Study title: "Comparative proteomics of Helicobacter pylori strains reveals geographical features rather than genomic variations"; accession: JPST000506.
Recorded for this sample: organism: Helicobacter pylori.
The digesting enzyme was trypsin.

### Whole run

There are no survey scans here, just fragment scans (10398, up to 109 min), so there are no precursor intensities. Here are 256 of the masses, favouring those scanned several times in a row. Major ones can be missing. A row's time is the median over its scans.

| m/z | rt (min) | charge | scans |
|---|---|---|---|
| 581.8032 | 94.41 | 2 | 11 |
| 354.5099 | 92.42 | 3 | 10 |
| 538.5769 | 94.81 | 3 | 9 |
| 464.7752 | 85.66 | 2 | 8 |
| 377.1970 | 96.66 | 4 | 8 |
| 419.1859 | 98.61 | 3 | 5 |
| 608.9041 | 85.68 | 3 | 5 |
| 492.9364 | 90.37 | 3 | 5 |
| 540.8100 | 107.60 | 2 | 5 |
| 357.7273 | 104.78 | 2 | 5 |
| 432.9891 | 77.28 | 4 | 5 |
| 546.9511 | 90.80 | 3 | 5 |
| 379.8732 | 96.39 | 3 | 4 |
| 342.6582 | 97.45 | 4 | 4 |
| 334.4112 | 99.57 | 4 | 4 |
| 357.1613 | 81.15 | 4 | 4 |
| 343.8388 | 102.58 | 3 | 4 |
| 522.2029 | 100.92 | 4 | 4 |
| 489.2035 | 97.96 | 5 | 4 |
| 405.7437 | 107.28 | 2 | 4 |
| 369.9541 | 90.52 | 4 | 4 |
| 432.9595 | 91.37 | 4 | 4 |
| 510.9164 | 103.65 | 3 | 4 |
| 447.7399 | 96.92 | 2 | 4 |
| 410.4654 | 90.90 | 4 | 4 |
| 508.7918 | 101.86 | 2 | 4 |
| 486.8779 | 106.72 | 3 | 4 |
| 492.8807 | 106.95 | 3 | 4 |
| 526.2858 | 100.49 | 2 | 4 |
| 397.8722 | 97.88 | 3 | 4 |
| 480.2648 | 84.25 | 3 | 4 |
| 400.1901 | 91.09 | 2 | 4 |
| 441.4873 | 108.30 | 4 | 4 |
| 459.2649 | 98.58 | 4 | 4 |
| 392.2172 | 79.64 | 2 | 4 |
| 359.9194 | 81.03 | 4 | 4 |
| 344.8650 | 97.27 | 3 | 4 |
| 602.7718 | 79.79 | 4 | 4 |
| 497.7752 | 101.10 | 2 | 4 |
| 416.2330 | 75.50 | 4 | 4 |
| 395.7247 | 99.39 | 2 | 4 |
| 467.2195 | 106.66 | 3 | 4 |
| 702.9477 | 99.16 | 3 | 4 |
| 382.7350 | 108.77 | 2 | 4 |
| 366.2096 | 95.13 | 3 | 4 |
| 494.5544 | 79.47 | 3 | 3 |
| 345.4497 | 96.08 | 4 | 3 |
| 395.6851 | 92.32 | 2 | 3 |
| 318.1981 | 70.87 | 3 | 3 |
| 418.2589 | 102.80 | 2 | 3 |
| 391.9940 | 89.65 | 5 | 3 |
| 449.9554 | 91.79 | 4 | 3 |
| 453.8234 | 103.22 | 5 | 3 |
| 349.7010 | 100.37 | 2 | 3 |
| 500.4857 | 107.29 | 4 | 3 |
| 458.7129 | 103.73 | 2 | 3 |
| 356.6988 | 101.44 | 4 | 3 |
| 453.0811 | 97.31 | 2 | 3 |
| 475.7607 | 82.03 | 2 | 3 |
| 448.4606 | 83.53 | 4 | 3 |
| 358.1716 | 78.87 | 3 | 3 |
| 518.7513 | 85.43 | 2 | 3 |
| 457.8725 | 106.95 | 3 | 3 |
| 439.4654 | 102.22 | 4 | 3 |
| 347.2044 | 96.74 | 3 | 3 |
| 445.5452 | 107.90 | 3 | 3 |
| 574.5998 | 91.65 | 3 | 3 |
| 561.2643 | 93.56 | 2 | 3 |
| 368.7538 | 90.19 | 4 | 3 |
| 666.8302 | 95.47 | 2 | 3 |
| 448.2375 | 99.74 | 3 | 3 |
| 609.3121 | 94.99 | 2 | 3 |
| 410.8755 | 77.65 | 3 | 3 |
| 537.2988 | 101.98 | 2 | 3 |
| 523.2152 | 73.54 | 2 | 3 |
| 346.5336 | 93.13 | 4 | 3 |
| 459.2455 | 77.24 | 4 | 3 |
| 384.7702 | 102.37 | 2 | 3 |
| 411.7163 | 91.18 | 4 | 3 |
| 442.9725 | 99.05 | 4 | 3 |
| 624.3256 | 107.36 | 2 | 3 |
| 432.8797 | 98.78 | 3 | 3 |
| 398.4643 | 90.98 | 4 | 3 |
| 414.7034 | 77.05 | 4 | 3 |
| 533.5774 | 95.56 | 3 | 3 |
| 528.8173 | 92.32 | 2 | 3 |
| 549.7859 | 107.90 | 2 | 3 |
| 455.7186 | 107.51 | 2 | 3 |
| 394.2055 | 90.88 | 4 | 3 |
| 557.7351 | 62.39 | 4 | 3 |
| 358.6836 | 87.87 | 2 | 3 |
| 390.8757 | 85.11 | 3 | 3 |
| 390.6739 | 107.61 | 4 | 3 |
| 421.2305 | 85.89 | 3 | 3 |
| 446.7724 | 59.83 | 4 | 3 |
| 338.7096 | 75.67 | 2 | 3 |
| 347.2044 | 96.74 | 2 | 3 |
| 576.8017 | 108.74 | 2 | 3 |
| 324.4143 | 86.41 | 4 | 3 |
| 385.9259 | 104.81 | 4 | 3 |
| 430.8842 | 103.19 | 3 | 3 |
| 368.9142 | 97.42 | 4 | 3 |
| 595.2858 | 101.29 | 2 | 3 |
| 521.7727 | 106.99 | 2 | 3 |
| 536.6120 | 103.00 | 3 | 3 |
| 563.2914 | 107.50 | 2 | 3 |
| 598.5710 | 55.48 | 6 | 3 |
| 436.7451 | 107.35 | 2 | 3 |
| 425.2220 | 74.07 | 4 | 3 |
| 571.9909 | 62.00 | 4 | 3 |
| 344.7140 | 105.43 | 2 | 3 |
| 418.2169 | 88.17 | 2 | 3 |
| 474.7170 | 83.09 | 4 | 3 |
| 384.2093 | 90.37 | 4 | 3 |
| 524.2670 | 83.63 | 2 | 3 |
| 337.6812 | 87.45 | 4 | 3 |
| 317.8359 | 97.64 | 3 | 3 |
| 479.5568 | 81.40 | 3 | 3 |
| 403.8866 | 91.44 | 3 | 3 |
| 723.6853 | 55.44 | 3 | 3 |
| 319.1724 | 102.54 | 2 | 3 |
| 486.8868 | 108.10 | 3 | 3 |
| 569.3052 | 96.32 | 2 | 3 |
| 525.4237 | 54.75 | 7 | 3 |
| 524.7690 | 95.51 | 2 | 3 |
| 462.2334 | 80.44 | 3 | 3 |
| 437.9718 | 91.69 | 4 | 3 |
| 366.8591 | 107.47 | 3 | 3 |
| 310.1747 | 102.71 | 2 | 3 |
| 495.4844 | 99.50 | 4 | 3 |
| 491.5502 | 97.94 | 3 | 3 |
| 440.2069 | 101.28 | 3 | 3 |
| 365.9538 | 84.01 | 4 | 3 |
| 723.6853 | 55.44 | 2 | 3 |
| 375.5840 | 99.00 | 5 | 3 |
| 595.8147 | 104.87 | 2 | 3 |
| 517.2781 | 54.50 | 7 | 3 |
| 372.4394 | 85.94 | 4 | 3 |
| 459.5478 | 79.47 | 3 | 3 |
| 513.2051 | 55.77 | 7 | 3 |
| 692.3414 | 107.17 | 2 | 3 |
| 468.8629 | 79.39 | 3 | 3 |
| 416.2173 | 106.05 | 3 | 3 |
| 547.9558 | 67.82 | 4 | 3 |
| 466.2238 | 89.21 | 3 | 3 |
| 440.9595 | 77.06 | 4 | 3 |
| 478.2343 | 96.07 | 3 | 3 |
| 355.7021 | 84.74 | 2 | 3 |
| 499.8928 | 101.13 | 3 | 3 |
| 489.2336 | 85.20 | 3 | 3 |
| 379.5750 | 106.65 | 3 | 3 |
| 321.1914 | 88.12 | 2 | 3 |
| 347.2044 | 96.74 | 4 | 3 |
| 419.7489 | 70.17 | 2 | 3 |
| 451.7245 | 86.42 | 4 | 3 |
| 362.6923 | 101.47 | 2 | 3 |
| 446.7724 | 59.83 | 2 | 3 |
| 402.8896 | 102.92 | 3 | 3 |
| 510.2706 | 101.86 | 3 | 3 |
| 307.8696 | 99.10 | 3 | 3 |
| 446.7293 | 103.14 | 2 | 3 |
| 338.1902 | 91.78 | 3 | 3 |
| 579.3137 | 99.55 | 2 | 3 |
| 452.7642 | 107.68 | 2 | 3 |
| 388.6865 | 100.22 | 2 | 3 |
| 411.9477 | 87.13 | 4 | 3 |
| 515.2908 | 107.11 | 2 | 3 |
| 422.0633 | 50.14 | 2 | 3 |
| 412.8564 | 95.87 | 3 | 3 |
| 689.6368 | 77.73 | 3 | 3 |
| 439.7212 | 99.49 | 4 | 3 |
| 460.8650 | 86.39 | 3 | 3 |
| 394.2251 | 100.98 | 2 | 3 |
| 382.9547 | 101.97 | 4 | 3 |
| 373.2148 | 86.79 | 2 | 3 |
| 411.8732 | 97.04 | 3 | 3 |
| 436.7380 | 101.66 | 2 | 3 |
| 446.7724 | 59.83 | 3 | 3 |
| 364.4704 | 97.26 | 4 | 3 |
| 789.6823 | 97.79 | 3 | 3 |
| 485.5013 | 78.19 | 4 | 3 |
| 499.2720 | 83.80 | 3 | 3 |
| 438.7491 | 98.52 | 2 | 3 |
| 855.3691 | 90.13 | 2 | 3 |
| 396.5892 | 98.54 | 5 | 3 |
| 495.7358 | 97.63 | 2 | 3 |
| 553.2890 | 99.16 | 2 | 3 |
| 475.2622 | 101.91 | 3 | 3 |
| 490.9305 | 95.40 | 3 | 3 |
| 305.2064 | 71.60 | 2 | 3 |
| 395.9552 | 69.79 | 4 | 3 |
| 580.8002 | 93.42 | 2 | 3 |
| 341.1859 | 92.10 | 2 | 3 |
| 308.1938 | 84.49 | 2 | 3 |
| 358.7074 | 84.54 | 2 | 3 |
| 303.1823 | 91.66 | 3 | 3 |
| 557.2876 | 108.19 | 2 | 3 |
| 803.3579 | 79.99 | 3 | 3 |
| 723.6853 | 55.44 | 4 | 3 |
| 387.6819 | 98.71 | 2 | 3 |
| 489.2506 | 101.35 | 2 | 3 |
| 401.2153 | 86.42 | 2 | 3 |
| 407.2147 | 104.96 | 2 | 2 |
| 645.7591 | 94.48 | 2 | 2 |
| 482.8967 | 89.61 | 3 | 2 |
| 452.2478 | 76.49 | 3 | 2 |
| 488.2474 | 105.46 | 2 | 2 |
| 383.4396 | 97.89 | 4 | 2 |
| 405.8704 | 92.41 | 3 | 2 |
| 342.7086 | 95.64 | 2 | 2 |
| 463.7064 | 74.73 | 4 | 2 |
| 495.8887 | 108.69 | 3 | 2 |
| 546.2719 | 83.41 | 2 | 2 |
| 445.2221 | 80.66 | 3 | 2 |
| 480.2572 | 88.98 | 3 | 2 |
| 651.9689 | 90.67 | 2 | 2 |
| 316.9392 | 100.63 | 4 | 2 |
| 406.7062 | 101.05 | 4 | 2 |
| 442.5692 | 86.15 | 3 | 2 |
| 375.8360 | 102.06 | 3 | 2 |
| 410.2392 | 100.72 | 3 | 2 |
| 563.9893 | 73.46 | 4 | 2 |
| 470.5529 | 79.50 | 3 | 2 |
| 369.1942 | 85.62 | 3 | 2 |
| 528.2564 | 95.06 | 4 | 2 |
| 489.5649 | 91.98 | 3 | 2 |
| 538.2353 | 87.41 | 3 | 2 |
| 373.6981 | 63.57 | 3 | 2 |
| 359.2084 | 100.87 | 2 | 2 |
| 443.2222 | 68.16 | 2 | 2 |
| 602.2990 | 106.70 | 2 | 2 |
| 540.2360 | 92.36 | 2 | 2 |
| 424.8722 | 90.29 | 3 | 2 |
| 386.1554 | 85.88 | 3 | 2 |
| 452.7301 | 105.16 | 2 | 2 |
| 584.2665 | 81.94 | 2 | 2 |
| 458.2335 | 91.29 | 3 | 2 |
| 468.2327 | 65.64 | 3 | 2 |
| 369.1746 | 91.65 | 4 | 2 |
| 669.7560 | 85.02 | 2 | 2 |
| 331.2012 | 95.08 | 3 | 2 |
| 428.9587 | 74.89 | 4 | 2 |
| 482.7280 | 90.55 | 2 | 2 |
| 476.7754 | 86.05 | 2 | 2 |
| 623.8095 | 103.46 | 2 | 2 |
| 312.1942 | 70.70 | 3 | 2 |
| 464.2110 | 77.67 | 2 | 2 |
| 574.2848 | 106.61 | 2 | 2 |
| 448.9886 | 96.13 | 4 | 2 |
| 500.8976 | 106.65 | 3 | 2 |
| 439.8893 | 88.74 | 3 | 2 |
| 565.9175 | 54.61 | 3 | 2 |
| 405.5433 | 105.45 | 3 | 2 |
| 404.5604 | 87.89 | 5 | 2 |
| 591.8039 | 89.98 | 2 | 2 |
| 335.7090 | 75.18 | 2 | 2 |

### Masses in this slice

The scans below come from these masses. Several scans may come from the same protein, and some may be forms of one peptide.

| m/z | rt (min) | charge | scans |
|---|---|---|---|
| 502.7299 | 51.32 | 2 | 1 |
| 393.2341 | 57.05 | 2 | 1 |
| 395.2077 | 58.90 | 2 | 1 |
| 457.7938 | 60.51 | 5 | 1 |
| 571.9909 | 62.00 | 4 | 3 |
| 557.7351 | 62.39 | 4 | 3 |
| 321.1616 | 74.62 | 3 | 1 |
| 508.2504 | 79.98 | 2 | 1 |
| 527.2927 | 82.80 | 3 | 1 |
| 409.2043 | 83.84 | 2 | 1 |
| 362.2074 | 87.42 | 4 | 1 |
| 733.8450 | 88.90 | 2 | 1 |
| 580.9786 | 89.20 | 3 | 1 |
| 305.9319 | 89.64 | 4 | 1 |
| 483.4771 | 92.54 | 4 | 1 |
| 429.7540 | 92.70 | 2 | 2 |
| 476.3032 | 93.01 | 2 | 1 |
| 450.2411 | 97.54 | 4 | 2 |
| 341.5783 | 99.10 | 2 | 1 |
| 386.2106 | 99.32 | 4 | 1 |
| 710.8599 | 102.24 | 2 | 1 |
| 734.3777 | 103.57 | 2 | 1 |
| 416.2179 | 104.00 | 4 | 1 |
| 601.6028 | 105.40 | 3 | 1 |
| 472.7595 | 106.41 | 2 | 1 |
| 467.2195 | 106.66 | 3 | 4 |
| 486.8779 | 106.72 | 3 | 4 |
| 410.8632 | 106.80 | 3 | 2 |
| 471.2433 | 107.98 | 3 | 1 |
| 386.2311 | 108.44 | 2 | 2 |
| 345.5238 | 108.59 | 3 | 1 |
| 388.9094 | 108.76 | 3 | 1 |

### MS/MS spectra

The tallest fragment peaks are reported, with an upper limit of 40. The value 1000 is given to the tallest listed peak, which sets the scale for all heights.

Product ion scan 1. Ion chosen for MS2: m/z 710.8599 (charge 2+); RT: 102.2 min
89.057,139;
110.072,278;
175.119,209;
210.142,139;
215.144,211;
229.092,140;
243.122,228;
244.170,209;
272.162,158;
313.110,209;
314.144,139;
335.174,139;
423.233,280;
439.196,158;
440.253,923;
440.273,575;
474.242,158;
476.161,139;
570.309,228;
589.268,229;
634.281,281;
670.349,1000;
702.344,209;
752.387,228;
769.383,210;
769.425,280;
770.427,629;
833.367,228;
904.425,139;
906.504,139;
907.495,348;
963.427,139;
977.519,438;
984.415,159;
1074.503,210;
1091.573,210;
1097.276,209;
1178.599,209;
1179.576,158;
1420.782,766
Best match: LESNAHVTEPPAR, probability 0.99
Source protein: DNA topoisomerase 1 (topA, Q9ZMV7)
Ion assignments: {"y1": 175.119, "y4": 440.253, "y6": 670.349, "y7": 769.425, "y9": 977.519, "y10": 1091.573, "y11": 1178.599, "y4-NH3": 423.233, "y7-NH3": 752.387, "p-NH3 2+": 702.344, "immonium H": 110.072}

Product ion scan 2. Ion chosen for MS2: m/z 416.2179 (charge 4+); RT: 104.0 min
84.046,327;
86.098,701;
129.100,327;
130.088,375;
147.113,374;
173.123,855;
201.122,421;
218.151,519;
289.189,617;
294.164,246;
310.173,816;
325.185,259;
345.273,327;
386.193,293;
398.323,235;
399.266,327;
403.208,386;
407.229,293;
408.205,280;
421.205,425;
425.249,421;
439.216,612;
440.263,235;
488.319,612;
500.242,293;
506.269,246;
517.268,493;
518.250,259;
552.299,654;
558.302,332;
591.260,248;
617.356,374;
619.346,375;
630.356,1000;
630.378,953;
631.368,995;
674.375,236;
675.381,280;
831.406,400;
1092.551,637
Best match: RHNEK[Carbamidomethyl]LTSSIEYK, probability 0.30; or RHNE[Carbamidomethyl]KLTSSIEYK, probability 0.20; or RHNE[Carbamidomethyl]KLTSSLEYK, probability 0.20
Source protein: UPF0174 protein HP_1588 (HP_1588, O26107) (or a close relative), if the peptide is right
Ion assignments for the leading candidate: {"y1": 147.113, "y2": 310.173, "y3": 439.216, "y4": 552.299, "b2": 294.164, "b3": 408.205, "y1-H2O": 129.100, "y1-NH3": 130.088, "y3-H2O": 421.205, "b9-H2O": 1092.551, "immonium L/I": 86.098}

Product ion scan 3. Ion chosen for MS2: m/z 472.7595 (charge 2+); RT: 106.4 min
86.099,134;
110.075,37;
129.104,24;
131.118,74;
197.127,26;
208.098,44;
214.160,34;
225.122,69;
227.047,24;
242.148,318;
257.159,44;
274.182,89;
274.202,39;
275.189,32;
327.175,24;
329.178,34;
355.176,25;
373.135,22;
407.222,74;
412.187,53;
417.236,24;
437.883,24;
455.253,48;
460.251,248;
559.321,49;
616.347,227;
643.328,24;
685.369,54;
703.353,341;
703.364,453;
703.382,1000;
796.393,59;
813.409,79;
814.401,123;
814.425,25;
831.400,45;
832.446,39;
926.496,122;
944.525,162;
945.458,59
Best match: LQSGVGEVR, probability 0.99
Source protein: Restriction endonuclease (BB468_03785, A0AB36S0W3)
Ion assignments: {"y2": 274.182, "y4": 460.251, "y5": 559.321, "y6": 616.347, "y7": 703.382, "b2": 242.148, "b3": 329.178, "y2-NH3": 257.159, "y7-H2O": 685.369, "y8-H2O": 813.409, "y8-NH3": 814.401, "y8-H2O 2+": 407.222, "b2-NH3": 225.122, "immonium L/I": 86.099}

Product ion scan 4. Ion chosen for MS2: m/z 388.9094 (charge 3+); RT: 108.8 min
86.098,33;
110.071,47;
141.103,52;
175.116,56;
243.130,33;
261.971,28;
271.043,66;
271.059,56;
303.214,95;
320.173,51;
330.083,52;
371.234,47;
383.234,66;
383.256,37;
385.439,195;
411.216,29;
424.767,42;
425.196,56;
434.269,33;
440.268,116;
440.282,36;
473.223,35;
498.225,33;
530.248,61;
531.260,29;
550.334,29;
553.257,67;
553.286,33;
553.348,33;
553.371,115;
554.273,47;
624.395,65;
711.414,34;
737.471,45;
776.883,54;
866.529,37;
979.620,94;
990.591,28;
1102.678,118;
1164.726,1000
Best match: [Carbamidomethyl]-KLELALHKR, probability 0.65; or KLE[Carbamidomethyl]LALHKR, probability 0.15; or K[Carbamidomethyl]LELALHKR, probability 0.10
Source protein: Putative biopolymer transport protein ExbB-like 2 (HP_1445, O25986) (or a close relative)
Ion assignments for the leading candidate: {"y1": 175.116, "y2": 303.214, "y3": 440.268, "y4": 553.348, "y5": 624.395, "y6": 737.471, "y7": 866.529, "y8": 979.620, "b8": 990.591, "y7-H2O 2+": 424.767, "b2-H2O 2+": 141.103, "b3-NH3": 411.216, "p-NH3 3+": 383.234, "immonium L/I": 86.098, "immonium H": 110.071}

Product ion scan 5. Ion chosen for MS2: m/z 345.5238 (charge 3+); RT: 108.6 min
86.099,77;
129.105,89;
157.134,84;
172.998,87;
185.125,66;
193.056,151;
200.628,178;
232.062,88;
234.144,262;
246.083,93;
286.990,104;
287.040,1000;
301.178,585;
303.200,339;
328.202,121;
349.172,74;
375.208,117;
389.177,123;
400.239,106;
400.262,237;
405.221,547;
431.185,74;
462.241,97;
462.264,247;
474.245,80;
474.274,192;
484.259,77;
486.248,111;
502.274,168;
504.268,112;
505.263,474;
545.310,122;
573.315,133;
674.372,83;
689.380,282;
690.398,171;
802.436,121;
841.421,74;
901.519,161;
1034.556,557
Best match: KIMEALDSK, probability 0.55
Source protein: Type ISP R-M system (HP0667-HP0668-HP0669, V6CKU8), if the peptide is right
Ion assignments: {"y2": 234.144, "y3": 349.172, "y4": 462.264, "b4": 502.274, "b5": 573.315, "y1-H2O": 129.105, "b4-H2O": 484.259, "immonium L/I": 86.099}

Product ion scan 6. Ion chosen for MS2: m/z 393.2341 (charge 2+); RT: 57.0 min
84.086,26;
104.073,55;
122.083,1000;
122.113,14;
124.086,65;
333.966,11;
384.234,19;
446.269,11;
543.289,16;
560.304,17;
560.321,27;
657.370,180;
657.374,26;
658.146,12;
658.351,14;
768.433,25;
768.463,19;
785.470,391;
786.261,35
Best match: KPNSALR, probability 0.90
Source protein: Small ribosomal subunit protein uS12 (rpsL, P0A0X4)
Ion assignments: {"y4": 446.269, "y5": 560.321, "y6": 657.370, "y5-NH3": 543.289, "p-H2O 2+": 384.234}

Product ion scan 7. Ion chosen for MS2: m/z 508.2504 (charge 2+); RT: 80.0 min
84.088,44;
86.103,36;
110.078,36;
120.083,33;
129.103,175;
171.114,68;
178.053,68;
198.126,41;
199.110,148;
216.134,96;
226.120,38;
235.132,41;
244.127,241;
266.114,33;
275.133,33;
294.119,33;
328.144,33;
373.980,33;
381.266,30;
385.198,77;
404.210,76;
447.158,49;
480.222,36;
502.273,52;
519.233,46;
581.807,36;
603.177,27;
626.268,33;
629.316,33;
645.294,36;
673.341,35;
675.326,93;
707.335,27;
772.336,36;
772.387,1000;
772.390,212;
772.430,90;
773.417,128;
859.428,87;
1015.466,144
Best match: unknown

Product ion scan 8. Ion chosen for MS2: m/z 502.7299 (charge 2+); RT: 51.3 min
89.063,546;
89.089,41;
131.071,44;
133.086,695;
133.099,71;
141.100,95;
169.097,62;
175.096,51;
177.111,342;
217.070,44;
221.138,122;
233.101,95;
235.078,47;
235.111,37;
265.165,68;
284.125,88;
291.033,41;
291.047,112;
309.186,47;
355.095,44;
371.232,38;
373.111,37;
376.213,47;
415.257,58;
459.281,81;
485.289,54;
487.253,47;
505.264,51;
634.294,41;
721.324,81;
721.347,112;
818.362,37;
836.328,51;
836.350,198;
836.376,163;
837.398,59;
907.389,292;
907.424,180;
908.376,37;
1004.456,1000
Best match: PADSEEQTK, probability 0.99
Source protein: Fumarate reductase flavoprotein subunit (frdA, Q9ZMP0)
Ion assignments: {"y3": 376.213, "y4": 505.264, "y5": 634.294, "y6": 721.347, "y7": 836.376, "y8": 907.389, "b2": 169.097, "b3": 284.125, "y4-H2O": 487.253, "y7-H2O": 818.362, "a2": 141.100, "p": 1004.456}

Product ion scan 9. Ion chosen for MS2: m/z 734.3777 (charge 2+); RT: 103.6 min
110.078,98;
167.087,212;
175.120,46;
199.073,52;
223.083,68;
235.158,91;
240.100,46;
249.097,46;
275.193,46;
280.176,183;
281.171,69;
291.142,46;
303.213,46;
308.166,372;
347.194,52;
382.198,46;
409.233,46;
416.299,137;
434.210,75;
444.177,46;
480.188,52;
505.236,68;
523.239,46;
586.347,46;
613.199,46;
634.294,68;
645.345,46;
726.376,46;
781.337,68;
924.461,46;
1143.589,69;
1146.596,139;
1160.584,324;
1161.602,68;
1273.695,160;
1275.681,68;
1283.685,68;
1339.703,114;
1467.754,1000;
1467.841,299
Best match: H[Carbamidomethyl]LTNEEAAEIRK, probability 0.30; or [Carbamidomethyl]-HLTNEEAAEIRK, probability 0.05
Source protein: a variant or close relative of Catalase (katA, P77872), if the peptide is right
Ion assignments for the leading candidate: {"y2": 303.213, "y3": 416.299, "y10": 1160.584, "y11": 1273.695, "b2": 308.166, "b6": 781.337, "b5-H2O": 634.294, "a2": 280.176, "p": 1467.754}

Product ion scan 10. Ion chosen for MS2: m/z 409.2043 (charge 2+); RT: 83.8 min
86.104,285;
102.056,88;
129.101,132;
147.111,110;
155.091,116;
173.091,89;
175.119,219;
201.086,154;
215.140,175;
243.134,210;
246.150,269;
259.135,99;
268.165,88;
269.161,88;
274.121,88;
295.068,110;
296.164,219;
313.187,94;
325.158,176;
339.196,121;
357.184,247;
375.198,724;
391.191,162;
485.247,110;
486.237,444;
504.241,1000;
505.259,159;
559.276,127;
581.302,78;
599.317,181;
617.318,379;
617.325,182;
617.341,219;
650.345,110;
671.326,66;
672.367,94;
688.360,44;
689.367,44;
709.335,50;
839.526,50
Best match: EALEEAR, probability 0.98
Source protein: DNA topoisomerase 1 (topA, Q9ZMV7)
Ion assignments: {"y1": 175.119, "y3": 375.198, "y4": 504.241, "y5": 617.325, "y6": 688.360, "b2": 201.086, "y3-H2O": 357.184, "y5-H2O": 599.317, "a1": 102.056, "a2": 173.091, "internal LE-CO": 215.140, "internal LE": 243.134}

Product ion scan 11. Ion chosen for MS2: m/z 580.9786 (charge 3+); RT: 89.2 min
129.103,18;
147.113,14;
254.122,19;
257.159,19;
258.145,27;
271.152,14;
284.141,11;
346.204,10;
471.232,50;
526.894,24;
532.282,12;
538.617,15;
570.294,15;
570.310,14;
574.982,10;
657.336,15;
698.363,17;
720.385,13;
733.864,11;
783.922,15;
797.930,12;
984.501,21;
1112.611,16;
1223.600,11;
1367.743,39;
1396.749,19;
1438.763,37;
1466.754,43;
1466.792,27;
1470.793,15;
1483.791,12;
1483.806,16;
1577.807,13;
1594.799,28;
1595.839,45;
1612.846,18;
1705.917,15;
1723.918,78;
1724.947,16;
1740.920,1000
Best match: NRAEVSGGGRKPWAQK, probability 0.99
Source protein: Large ribosomal subunit protein uL4 (rplD, P56032)
Ion assignments: {"y1": 147.113, "y3": 346.204, "y4": 532.282, "y14": 1470.793, "b2": 271.152, "b4": 471.232, "b5": 570.294, "b6": 657.336, "b10": 984.501, "b11": 1112.611, "b13 2+": 698.363, "b14": 1466.754, "b15": 1594.799, "y1-H2O": 129.103, "y2-H2O": 257.159, "y2-NH3": 258.145, "b2-NH3": 254.122, "b15-NH3": 1577.807, "a14": 1438.763, "p-H2O 3+": 574.982, "p": 1740.920}

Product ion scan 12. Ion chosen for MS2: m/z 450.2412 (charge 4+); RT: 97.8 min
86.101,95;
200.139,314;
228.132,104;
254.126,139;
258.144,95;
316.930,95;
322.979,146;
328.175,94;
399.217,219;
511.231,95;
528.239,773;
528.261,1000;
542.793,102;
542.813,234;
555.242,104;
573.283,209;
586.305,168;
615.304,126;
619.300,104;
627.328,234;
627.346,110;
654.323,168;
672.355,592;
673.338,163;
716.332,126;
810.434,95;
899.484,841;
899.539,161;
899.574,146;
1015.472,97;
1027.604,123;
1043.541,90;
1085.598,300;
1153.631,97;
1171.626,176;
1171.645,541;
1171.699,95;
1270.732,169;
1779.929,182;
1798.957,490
Best match: [Carbamidomethyl]-NRAEVSGGGRKPWAQK, probability 0.35
Source protein: Large ribosomal subunit protein uL4 (rplD, P56032), if the peptide is right
Ion assignments: {"y9": 1027.604, "y10 2+": 542.813, "y11": 1171.626, "y12": 1270.732, "b2": 328.175, "b3": 399.217, "b4": 528.261, "b5": 627.328, "y2-NH3": 258.144, "y11-H2O": 1153.631, "y12-NH3 2+": 627.346, "b4-NH3": 511.231, "p 2+": 899.484}

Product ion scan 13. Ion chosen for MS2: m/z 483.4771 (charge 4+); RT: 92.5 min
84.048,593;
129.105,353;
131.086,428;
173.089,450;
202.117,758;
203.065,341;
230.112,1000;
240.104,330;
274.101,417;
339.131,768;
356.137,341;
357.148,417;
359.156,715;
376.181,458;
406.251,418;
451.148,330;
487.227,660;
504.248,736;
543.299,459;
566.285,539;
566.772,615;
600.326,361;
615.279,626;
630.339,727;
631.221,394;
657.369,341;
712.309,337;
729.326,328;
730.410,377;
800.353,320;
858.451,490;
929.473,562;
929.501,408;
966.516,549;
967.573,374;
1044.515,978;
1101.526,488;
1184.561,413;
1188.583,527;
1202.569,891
Best match: [Carbamidomethyl]-TAEQQNASDAEVSHMKK, probability 0.70; or TAE[Carbamidomethyl]QQNASDAEVSHMKK, probability 0.05
Source protein: DUF465 domain-containing protein (AA973_05620, A0A024C2Q9), if the peptide is right
Ion assignments for the leading candidate: {"y3": 406.251, "y4": 543.299, "y5": 630.339, "y7": 858.451, "y8": 929.501, "y9": 1044.515, "y10 2+": 566.285, "y11": 1202.569, "b2": 230.112, "b3": 359.156, "b5": 615.279, "b6": 729.326, "b7": 800.353, "y11-H2O": 1184.561, "a2": 202.117, "internal SD": 203.065, "internal ASD": 274.101, "internal SHM": 356.137}

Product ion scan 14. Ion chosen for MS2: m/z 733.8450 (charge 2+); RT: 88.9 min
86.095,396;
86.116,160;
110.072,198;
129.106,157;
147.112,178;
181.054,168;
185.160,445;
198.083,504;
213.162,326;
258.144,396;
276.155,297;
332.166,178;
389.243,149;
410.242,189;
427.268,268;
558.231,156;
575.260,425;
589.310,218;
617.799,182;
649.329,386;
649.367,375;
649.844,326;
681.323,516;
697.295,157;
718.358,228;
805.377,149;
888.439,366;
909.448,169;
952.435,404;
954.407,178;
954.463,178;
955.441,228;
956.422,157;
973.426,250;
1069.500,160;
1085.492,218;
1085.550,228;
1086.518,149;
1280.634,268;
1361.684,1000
Best match: no peptide assigned

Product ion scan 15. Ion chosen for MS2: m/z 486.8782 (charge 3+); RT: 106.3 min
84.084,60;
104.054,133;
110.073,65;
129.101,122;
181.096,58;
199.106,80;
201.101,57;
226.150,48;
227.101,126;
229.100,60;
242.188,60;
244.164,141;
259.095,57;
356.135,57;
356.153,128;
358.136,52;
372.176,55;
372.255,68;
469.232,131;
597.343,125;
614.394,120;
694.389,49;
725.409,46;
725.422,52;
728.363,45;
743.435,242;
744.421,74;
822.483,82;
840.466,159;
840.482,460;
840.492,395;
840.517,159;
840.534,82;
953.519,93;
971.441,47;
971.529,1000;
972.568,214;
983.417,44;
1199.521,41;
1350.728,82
Best match: no reliable match

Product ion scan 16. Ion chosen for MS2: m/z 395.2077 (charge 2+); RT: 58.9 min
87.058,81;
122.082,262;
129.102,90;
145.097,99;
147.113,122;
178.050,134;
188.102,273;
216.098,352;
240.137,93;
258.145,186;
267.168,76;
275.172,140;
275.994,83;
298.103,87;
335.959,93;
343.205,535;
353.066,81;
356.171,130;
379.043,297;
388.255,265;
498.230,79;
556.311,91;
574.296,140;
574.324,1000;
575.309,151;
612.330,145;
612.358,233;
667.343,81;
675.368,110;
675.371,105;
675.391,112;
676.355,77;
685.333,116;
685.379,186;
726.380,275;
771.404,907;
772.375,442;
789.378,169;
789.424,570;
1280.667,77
Best match: NTGEIQK, probability 0.90
Source protein: Adhesin-binding fucosylated histo-blood group antigen (babB, Q7WV90)
Ion assignments: {"y1": 147.113, "y2": 275.172, "y3": 388.255, "y5": 574.324, "y6": 675.368, "b2": 216.098, "y1-H2O": 129.102, "y2-NH3": 258.145, "y5-H2O": 556.311, "a2": 188.102}

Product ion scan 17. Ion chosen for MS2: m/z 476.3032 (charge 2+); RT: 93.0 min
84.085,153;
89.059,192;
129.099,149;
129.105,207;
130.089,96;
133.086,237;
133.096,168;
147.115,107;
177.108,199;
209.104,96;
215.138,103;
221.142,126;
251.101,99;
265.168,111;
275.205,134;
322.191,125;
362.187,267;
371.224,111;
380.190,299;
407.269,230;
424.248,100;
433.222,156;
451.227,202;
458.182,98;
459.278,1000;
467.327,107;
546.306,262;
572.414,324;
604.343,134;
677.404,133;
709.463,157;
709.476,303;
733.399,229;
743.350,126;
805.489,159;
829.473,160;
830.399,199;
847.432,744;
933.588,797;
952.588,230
Best match: ELHALIKK, probability 0.95
Source protein: D-lactate dehydrogenase (cytochrome) (HGK51_05840, A0ABD7CDB4)
Ion assignments: {"y1": 147.115, "y2": 275.205, "y5": 572.414, "y6": 709.476, "b3": 380.190, "b4": 451.227, "b6": 677.404, "b7": 805.489, "y1-NH3": 130.089, "b3-H2O": 362.187, "b4-H2O": 433.222, "b5-H2O": 546.306, "a2": 215.138}

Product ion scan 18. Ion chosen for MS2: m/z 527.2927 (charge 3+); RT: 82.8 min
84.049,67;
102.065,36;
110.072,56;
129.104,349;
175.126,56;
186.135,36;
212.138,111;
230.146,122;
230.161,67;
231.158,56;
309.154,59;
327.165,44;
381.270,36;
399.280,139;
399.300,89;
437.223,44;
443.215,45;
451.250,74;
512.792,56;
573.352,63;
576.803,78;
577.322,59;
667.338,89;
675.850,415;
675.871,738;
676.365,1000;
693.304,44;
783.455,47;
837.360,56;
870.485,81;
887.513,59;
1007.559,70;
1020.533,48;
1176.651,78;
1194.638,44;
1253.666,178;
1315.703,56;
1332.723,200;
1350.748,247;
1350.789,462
Best match: TKPTQHSVQELRR, probability 0.90
Source protein: CTP synthase (pyrG, O25116)
Ion assignments: {"y4": 573.352, "y7": 887.513, "y8 2+": 512.792, "y10": 1253.666, "y11": 1350.748, "y11 2+": 675.871, "b2": 230.146, "y6-NH3": 783.455, "y7-NH3": 870.485, "y8-NH3": 1007.559, "y11-H2O": 1332.723, "b2-H2O": 212.138, "immonium H": 110.072}

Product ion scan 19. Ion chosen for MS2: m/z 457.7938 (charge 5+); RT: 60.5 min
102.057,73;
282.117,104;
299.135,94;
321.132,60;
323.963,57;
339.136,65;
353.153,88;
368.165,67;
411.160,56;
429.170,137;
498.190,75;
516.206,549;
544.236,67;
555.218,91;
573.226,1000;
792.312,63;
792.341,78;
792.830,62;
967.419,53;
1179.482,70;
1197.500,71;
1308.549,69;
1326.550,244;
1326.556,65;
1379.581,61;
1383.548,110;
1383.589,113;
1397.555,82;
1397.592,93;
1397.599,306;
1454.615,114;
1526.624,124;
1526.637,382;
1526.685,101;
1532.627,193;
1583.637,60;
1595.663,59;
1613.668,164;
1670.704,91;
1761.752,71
Best match: TEHTHSHHTEEAESVGSH[Carbamidomethyl]SE, probability 0.30; or TEHTHSHHTEEAESVGSHSE[Carbamidomethyl], probability 0.10
Source protein: Small ribosomal subunit protein bS6 (rpsF, P56013), if the peptide is right
Ion assignments for the leading candidate: {"y3": 429.170, "y4": 516.206, "y5": 573.226, "b8": 967.419, "b10": 1197.500, "b11": 1326.550, "b12": 1397.592, "b13": 1526.624, "b14": 1613.668, "y3-H2O": 411.160, "y4-H2O": 498.190, "y5-H2O": 555.218, "b10-H2O": 1179.482, "b11-H2O": 1308.549, "b12-H2O": 1379.581, "b14-H2O": 1595.663}

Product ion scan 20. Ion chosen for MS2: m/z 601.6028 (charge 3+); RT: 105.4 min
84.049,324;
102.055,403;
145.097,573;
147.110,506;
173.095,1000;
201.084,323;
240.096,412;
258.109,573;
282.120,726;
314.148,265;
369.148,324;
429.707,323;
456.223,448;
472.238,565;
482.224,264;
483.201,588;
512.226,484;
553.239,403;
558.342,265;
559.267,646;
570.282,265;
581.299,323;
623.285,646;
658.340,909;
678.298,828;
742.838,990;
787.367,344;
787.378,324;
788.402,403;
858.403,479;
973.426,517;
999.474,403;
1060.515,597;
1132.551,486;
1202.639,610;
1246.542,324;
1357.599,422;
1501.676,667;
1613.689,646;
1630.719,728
Best match: TAEQQNASDAEVSH[Carbamidomethyl]MK, probability 0.65; or TAEQQNASDAEVSHM[Carbamidomethyl]K, probability 0.05
Source protein: DUF465 domain-containing protein (AA973_05620, A0A024C2Q9), if the peptide is right
Ion assignments for the leading candidate: {"y3": 472.238, "y4": 559.267, "y5": 658.340, "y6": 787.378, "y7": 858.403, "y7 2+": 429.707, "y8": 973.426, "y11 2+": 623.285, "y13": 1501.676, "y14": 1630.719, "b2": 173.095, "y12-H2O 2+": 678.298, "y13-NH3 2+": 742.838, "y14-NH3": 1613.689, "a2": 145.097, "internal EQ": 258.109, "internal SH[Carbamidomethyl]": 282.120, "internal QNA": 314.148, "immonium E": 102.055}

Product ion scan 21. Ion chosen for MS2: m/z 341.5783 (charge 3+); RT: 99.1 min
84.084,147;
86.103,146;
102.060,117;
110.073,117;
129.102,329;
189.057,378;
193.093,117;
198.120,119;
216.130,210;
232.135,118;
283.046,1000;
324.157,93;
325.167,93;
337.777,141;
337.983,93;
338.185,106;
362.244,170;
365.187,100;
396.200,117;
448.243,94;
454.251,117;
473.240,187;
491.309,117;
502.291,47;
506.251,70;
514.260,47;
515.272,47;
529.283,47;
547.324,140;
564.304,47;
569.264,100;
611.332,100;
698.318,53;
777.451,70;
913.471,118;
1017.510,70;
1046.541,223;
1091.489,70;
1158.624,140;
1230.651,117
Best match: unassigned

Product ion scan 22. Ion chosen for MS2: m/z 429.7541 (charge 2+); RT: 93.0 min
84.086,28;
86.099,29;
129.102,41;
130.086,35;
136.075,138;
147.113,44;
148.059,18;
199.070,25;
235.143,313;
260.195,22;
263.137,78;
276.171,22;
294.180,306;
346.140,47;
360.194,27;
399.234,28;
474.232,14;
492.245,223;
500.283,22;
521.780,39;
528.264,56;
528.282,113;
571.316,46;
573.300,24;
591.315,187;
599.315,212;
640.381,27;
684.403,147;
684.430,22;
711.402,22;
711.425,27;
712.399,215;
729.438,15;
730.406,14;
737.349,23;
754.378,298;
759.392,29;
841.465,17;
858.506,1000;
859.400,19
Best match: RLEEALK, probability 0.80; or IREEALK, probability 0.10
Source protein: a variant or close relative of Fumarate reductase flavoprotein subunit (frdA, Q9ZMP0), if the peptide is right
Ion assignments for the leading candidate: {"y1": 147.113, "y2": 260.195, "b3": 399.234, "b4": 528.282, "b5": 599.315, "b6": 712.399, "y1-H2O": 129.102, "y1-NH3": 130.086, "y5-H2O": 571.316, "y6-H2O": 684.403, "a4": 500.283, "p": 858.506, "immonium L/I": 86.099}

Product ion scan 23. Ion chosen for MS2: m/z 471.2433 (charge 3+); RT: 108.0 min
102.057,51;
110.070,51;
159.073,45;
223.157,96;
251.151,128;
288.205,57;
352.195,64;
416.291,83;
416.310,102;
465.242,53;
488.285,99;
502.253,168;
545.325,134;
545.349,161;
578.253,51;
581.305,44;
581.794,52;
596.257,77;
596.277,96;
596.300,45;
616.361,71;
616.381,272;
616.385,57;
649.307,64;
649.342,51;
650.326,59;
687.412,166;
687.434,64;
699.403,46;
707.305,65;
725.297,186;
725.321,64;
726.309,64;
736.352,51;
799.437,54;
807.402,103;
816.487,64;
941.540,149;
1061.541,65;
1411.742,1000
Best match: HLTN[Deamidated]EEAAEIRK, probability 0.95
Source protein: a variant or close relative of Catalase (katA, P77872)
Ion assignments: {"y3": 416.291, "y4": 545.349, "y5": 616.381, "y6": 687.412, "b2": 251.151, "b3": 352.195, "b5": 596.277, "b6": 725.321, "y7-NH3": 799.437, "b5-H2O": 578.253, "b6-H2O": 707.305, "a2": 223.157, "p-H2O 3+": 465.242, "immonium H": 110.070}

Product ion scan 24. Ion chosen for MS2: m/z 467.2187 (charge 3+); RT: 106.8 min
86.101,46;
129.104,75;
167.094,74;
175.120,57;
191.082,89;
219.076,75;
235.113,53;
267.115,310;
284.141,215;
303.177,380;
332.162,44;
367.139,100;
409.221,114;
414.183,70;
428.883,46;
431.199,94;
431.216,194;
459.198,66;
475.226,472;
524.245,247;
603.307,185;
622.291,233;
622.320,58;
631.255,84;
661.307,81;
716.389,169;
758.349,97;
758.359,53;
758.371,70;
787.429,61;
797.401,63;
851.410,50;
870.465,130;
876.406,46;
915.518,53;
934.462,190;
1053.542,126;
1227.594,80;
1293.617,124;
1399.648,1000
Best match: DGH[Carbamidomethyl]FKPHDFSR, probability 0.25; or [Carbamidomethyl]-DGHFKPHDFSR, probability 0.10
Source protein: NAD(P)-dependent alcohol dehydrogenase (EGM89_04735, A0AB74KLY0), if the peptide is right
Ion assignments for the leading candidate: {"y1": 175.120, "y3": 409.221, "y4": 524.245, "y5": 661.307, "y6": 758.359, "y9": 1227.594, "y10 3+": 428.883, "b3": 367.139, "b7": 876.406, "p": 1399.648}

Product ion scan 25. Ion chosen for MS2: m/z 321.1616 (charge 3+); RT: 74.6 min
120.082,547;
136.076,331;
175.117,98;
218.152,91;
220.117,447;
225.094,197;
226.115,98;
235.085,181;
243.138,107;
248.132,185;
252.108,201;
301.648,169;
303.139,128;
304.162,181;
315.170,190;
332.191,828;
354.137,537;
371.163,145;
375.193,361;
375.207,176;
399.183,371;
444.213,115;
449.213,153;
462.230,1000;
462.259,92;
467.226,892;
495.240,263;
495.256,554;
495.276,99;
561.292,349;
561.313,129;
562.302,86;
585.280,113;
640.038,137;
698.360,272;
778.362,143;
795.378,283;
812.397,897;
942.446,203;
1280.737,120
Best match: SHEIYNKA, probability 0.98
Source protein: a variant or close relative of Putative biopolymer transport protein ExbB-like 2 (HP_1445, O25986)
Ion assignments: {"y2": 218.152, "y3": 332.191, "y4": 495.256, "y4 2+": 248.132, "b2": 225.094, "b3": 354.137, "b4": 467.226, "y3-NH3": 315.170, "b4-H2O": 449.213, "immonium Y": 136.076}

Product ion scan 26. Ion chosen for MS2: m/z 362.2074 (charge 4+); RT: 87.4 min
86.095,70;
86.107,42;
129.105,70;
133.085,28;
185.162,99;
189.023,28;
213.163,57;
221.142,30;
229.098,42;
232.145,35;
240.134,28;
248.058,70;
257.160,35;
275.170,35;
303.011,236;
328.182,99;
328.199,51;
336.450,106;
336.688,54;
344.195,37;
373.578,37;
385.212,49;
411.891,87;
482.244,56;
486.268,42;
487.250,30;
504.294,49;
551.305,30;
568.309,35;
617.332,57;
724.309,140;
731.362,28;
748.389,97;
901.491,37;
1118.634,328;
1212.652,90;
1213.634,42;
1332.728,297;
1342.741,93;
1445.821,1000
Best match: LVDNKKPFTQQK, probability 0.90
Source protein: a variant or close relative of Cag pathogenicity island protein 7 (cag7, A0A2Z5VEQ1)
Ion assignments: {"y2": 275.170, "y6": 748.389, "y9": 1118.634, "y10 2+": 617.332, "y10 3+": 411.891, "y11": 1332.728, "b2": 213.163, "b3": 328.182, "y2-H2O": 257.160, "y4-H2O": 486.268, "y4-NH3": 487.250, "y6-NH3": 731.362, "y9-NH3 2+": 551.305, "a2": 185.162, "immonium L/I": 86.095}

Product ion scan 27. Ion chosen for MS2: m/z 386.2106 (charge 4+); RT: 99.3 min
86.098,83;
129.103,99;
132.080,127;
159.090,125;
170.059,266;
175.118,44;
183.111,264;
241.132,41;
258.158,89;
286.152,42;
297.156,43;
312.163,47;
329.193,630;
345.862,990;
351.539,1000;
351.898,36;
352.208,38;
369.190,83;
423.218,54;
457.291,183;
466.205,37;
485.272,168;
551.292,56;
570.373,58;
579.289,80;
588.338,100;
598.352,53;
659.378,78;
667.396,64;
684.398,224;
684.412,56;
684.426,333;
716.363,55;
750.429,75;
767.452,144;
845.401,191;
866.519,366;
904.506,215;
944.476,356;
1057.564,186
Best match: TKSPALVEC[Carbamidomethyl]PQRR, probability 0.90
Source protein: Small ribosomal subunit protein uS12 (rpsL, P0A0X4)
Ion assignments: {"y1": 175.118, "y5": 716.363, "y6": 845.401, "y7": 944.476, "y8": 1057.564, "b5": 485.272, "b6": 598.352, "immonium L/I": 86.098}

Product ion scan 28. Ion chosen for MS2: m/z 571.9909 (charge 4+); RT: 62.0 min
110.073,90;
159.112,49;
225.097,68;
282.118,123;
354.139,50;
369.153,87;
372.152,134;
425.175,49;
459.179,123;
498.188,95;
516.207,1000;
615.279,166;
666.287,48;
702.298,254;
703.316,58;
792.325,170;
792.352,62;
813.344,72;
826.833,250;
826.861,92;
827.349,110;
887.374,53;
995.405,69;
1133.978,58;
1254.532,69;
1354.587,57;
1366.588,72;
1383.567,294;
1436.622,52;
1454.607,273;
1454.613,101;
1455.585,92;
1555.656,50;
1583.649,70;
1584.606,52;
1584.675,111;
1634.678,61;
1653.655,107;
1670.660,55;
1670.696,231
Best match: [Carbamidomethyl]-TEHTHSHHTEEAESVGSHSE, probability 0.70
Source protein: Small ribosomal subunit protein bS6 (rpsF, P56013), if the peptide is right
Ion assignments: {"y3": 372.152, "y4": 459.179, "y5": 516.207, "y6": 615.279, "y7": 702.298, "b3": 425.175, "b7": 887.374, "b10": 1254.532, "b11": 1383.567, "b12": 1454.607, "b13": 1583.649, "b13 2+": 792.325, "b14": 1670.696, "y3-H2O": 354.139, "y5-H2O": 498.188, "y8-H2O": 813.344, "b12-H2O": 1436.622, "b14-H2O 2+": 826.833, "a13": 1555.656, "internal HS": 225.097, "internal GSH": 282.118, "internal GSHS": 369.153, "immonium H": 110.073}

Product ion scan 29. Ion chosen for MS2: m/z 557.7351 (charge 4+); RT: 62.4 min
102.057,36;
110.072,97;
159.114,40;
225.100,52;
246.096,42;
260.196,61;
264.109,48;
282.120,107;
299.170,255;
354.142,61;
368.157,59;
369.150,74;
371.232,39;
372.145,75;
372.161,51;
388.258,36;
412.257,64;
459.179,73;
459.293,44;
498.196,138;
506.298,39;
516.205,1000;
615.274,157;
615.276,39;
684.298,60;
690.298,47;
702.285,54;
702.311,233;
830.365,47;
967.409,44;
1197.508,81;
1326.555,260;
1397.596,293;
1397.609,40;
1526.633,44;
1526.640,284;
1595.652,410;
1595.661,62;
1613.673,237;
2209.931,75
Best match: TEHTHSHHTEEAESVGSHSE, probability 0.99
Source protein: Small ribosomal subunit protein bS6 (rpsF, P56013)
Ion assignments: {"y3": 372.145, "y4": 459.179, "y5": 516.205, "y6": 615.274, "y7": 702.311, "b3": 368.157, "b7": 830.365, "b8": 967.409, "b10": 1197.508, "b11": 1326.555, "b12": 1397.596, "b13": 1526.633, "b14": 1613.673, "y3-H2O": 354.142, "y5-H2O": 498.196, "y7-H2O": 684.298, "b12-H2O 2+": 690.298, "b14-H2O": 1595.652, "internal HS": 225.100, "internal GSH-H2O": 264.109, "internal GSH": 282.120, "immonium H": 110.072}

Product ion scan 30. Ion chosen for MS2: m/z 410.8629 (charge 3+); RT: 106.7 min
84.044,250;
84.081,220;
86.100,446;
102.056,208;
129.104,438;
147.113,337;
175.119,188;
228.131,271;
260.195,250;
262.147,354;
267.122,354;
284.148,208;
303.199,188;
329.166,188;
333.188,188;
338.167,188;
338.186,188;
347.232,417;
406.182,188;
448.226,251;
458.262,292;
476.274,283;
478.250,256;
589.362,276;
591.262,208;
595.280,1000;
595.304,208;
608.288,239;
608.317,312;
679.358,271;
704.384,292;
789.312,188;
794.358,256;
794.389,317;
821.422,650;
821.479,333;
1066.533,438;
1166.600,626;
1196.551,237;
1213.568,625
Best match: M[Oxidation]QNHDLESIK, probability 0.99
Source protein: Peptidyl-prolyl cis-trans isomerase (HK440_06245, A0A439CBQ8)
Ion assignments: {"y1": 147.113, "y2": 260.195, "y3": 347.232, "y4": 476.274, "y5": 589.362, "y6": 704.384, "y8 2+": 478.250, "y1-H2O": 129.104, "y4-H2O": 458.262, "y9-NH3": 1066.533, "immonium E-H2O": 84.044, "immonium K-NH3": 84.081, "immonium E": 102.056}

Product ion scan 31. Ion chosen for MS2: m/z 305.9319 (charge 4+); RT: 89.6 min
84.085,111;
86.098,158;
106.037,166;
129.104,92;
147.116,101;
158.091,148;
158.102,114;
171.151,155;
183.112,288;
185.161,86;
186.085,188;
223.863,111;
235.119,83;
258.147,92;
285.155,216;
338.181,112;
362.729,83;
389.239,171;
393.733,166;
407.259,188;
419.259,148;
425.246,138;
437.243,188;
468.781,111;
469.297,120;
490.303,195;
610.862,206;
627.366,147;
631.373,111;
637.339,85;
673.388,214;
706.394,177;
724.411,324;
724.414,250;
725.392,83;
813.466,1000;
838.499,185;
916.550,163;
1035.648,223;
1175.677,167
Best match: [Carbamidomethyl]-GAVVLPHGTGKK, probability 0.40
Source protein: Large ribosomal subunit protein uL1 (rplA, P56029), if the peptide is right
Ion assignments: {"y5": 490.303, "y6": 627.366, "y7": 724.411, "y9 2+": 468.781, "y10": 1035.648, "b2": 186.085, "b3": 285.155, "y3-NH3 2+": 158.102, "y7-H2O": 706.394, "a2": 158.091, "p 2+": 610.862, "immonium L/I": 86.098}

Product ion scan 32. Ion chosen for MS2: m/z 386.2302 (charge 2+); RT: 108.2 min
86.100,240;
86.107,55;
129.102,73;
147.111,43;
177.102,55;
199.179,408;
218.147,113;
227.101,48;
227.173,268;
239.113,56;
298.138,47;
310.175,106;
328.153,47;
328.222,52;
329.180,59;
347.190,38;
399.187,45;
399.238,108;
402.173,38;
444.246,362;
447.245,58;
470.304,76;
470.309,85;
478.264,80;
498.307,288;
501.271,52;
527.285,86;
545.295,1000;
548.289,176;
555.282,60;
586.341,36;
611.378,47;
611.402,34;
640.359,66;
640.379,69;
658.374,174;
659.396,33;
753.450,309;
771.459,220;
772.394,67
Best match: LLTPEAK, probability 0.90
Source protein: Cag pathogenicity island protein 7 (cag7, A0A2Z5VEQ1)
Ion assignments: {"y1": 147.111, "y2": 218.147, "y3": 347.190, "y4": 444.246, "y5": 545.295, "y6": 658.374, "b2": 227.173, "b3": 328.222, "y1-H2O": 129.102, "y3-H2O": 329.180, "y5-H2O": 527.285, "y6-H2O": 640.359, "a2": 199.179, "p": 771.459, "internal PE": 227.101, "internal PEA": 298.138, "internal TPEA": 399.187}

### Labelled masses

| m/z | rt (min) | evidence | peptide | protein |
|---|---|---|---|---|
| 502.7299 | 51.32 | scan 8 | PADSEEQTK | frdA |
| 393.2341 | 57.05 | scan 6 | KPNSALR | rpsL |
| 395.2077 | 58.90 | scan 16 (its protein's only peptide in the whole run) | NTGEIQK | babB (rests on one peptide) |
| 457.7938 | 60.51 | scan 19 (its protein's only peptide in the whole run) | TEHTHSHHTEEAESVGSH[Carbamidomethyl]SE (only a guess) | rpsF, if the peptide is right (rests on one peptide) |
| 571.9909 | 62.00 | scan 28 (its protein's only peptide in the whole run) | [Carbamidomethyl]-TEHTHSHHTEEAESVGSHSE (uncertain) | rpsF, if the peptide is right (rests on one peptide) |
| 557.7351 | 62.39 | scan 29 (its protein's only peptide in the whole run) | TEHTHSHHTEEAESVGSHSE | rpsF (rests on one peptide) |
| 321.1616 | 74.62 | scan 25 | SHEIYNKA | a variant or close relative of HP_1445 |
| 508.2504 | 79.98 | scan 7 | unassigned | - |
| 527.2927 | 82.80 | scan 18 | TKPTQHSVQELRR | pyrG |
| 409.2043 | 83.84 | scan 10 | EALEEAR | topA |
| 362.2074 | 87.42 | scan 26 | LVDNKKPFTQQK | a variant or close relative of cag7 |
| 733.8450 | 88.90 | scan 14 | unassigned | - |
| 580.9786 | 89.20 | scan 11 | NRAEVSGGGRKPWAQK | rplD |
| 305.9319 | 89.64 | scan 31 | [Carbamidomethyl]-GAVVLPHGTGKK (only a guess) | rplA, if the peptide is right |
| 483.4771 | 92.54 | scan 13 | [Carbamidomethyl]-TAEQQNASDAEVSHMKK (uncertain) | DUF465 domain-containing protein (A0A024C2Q9), if the peptide is right |
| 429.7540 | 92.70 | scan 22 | RLEEALK (uncertain) | a variant or close relative of frdA, if the peptide is right |
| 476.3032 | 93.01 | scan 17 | ELHALIKK | D-lactate dehydrogenase (cytochrome) (A0ABD7CDB4) |
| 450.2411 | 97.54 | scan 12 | [Carbamidomethyl]-NRAEVSGGGRKPWAQK (only a guess) | rplD, if the peptide is right |
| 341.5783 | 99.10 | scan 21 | unassigned | - |
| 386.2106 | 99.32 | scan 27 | TKSPALVEC[Carbamidomethyl]PQRR | rpsL |
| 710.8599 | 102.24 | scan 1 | LESNAHVTEPPAR | topA |
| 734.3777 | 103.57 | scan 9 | H[Carbamidomethyl]LTNEEAAEIRK (only a guess) | a variant or close relative of katA, if the peptide is right |
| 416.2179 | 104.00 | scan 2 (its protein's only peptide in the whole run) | RHNEK[Carbamidomethyl]LTSSIEYK (only a guess) | HP_1588 (or a close relative), if the peptide is right (rests on one peptide) |
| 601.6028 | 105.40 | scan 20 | TAEQQNASDAEVSH[Carbamidomethyl]MK (uncertain) | DUF465 domain-containing protein (A0A024C2Q9), if the peptide is right |
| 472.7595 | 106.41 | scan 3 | LQSGVGEVR | Restriction endonuclease (A0AB36S0W3) |
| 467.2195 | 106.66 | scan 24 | DGH[Carbamidomethyl]FKPHDFSR (only a guess) | NAD(P)-dependent alcohol dehydrogenase (A0AB74KLY0), if the peptide is right |
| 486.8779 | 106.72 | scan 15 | unassigned | - |
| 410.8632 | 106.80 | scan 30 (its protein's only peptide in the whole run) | M[Oxidation]QNHDLESIK | Peptidyl-prolyl cis-trans isomerase (A0A439CBQ8) (rests on one peptide) |
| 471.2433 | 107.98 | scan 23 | HLTN[Deamidated]EEAAEIRK | a variant or close relative of katA |
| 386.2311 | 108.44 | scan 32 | LLTPEAK | cag7 |
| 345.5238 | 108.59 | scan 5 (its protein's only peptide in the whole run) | KIMEALDSK (uncertain) | Type ISP R-M system (V6CKU8), if the peptide is right (rests on one peptide) |
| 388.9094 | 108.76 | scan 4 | [Carbamidomethyl]-KLELALHKR (site uncertain) | HP_1445 (or a close relative) |

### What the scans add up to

- Scans 1 and 10: 2 peptides of DNA topoisomerase 1 (topA, Q9ZMV7). These scans cover residues 308-314 and 441-453 of its 736 residues.
- Scans 4 and 25: 2 peptides of Putative biopolymer transport protein ExbB-like 2 (HP_1445, O25986) or of its close relatives.
- Scans 6 and 27: 2 peptides of Small ribosomal subunit protein uS12 (rpsL, P0A0X4). These scans cover residues 19-31 and 44-50 of its 135 residues.
- Scans 26 and 32: 2 peptides of Cag pathogenicity island protein 7 (cag7, A0A2Z5VEQ1) or of its close relatives.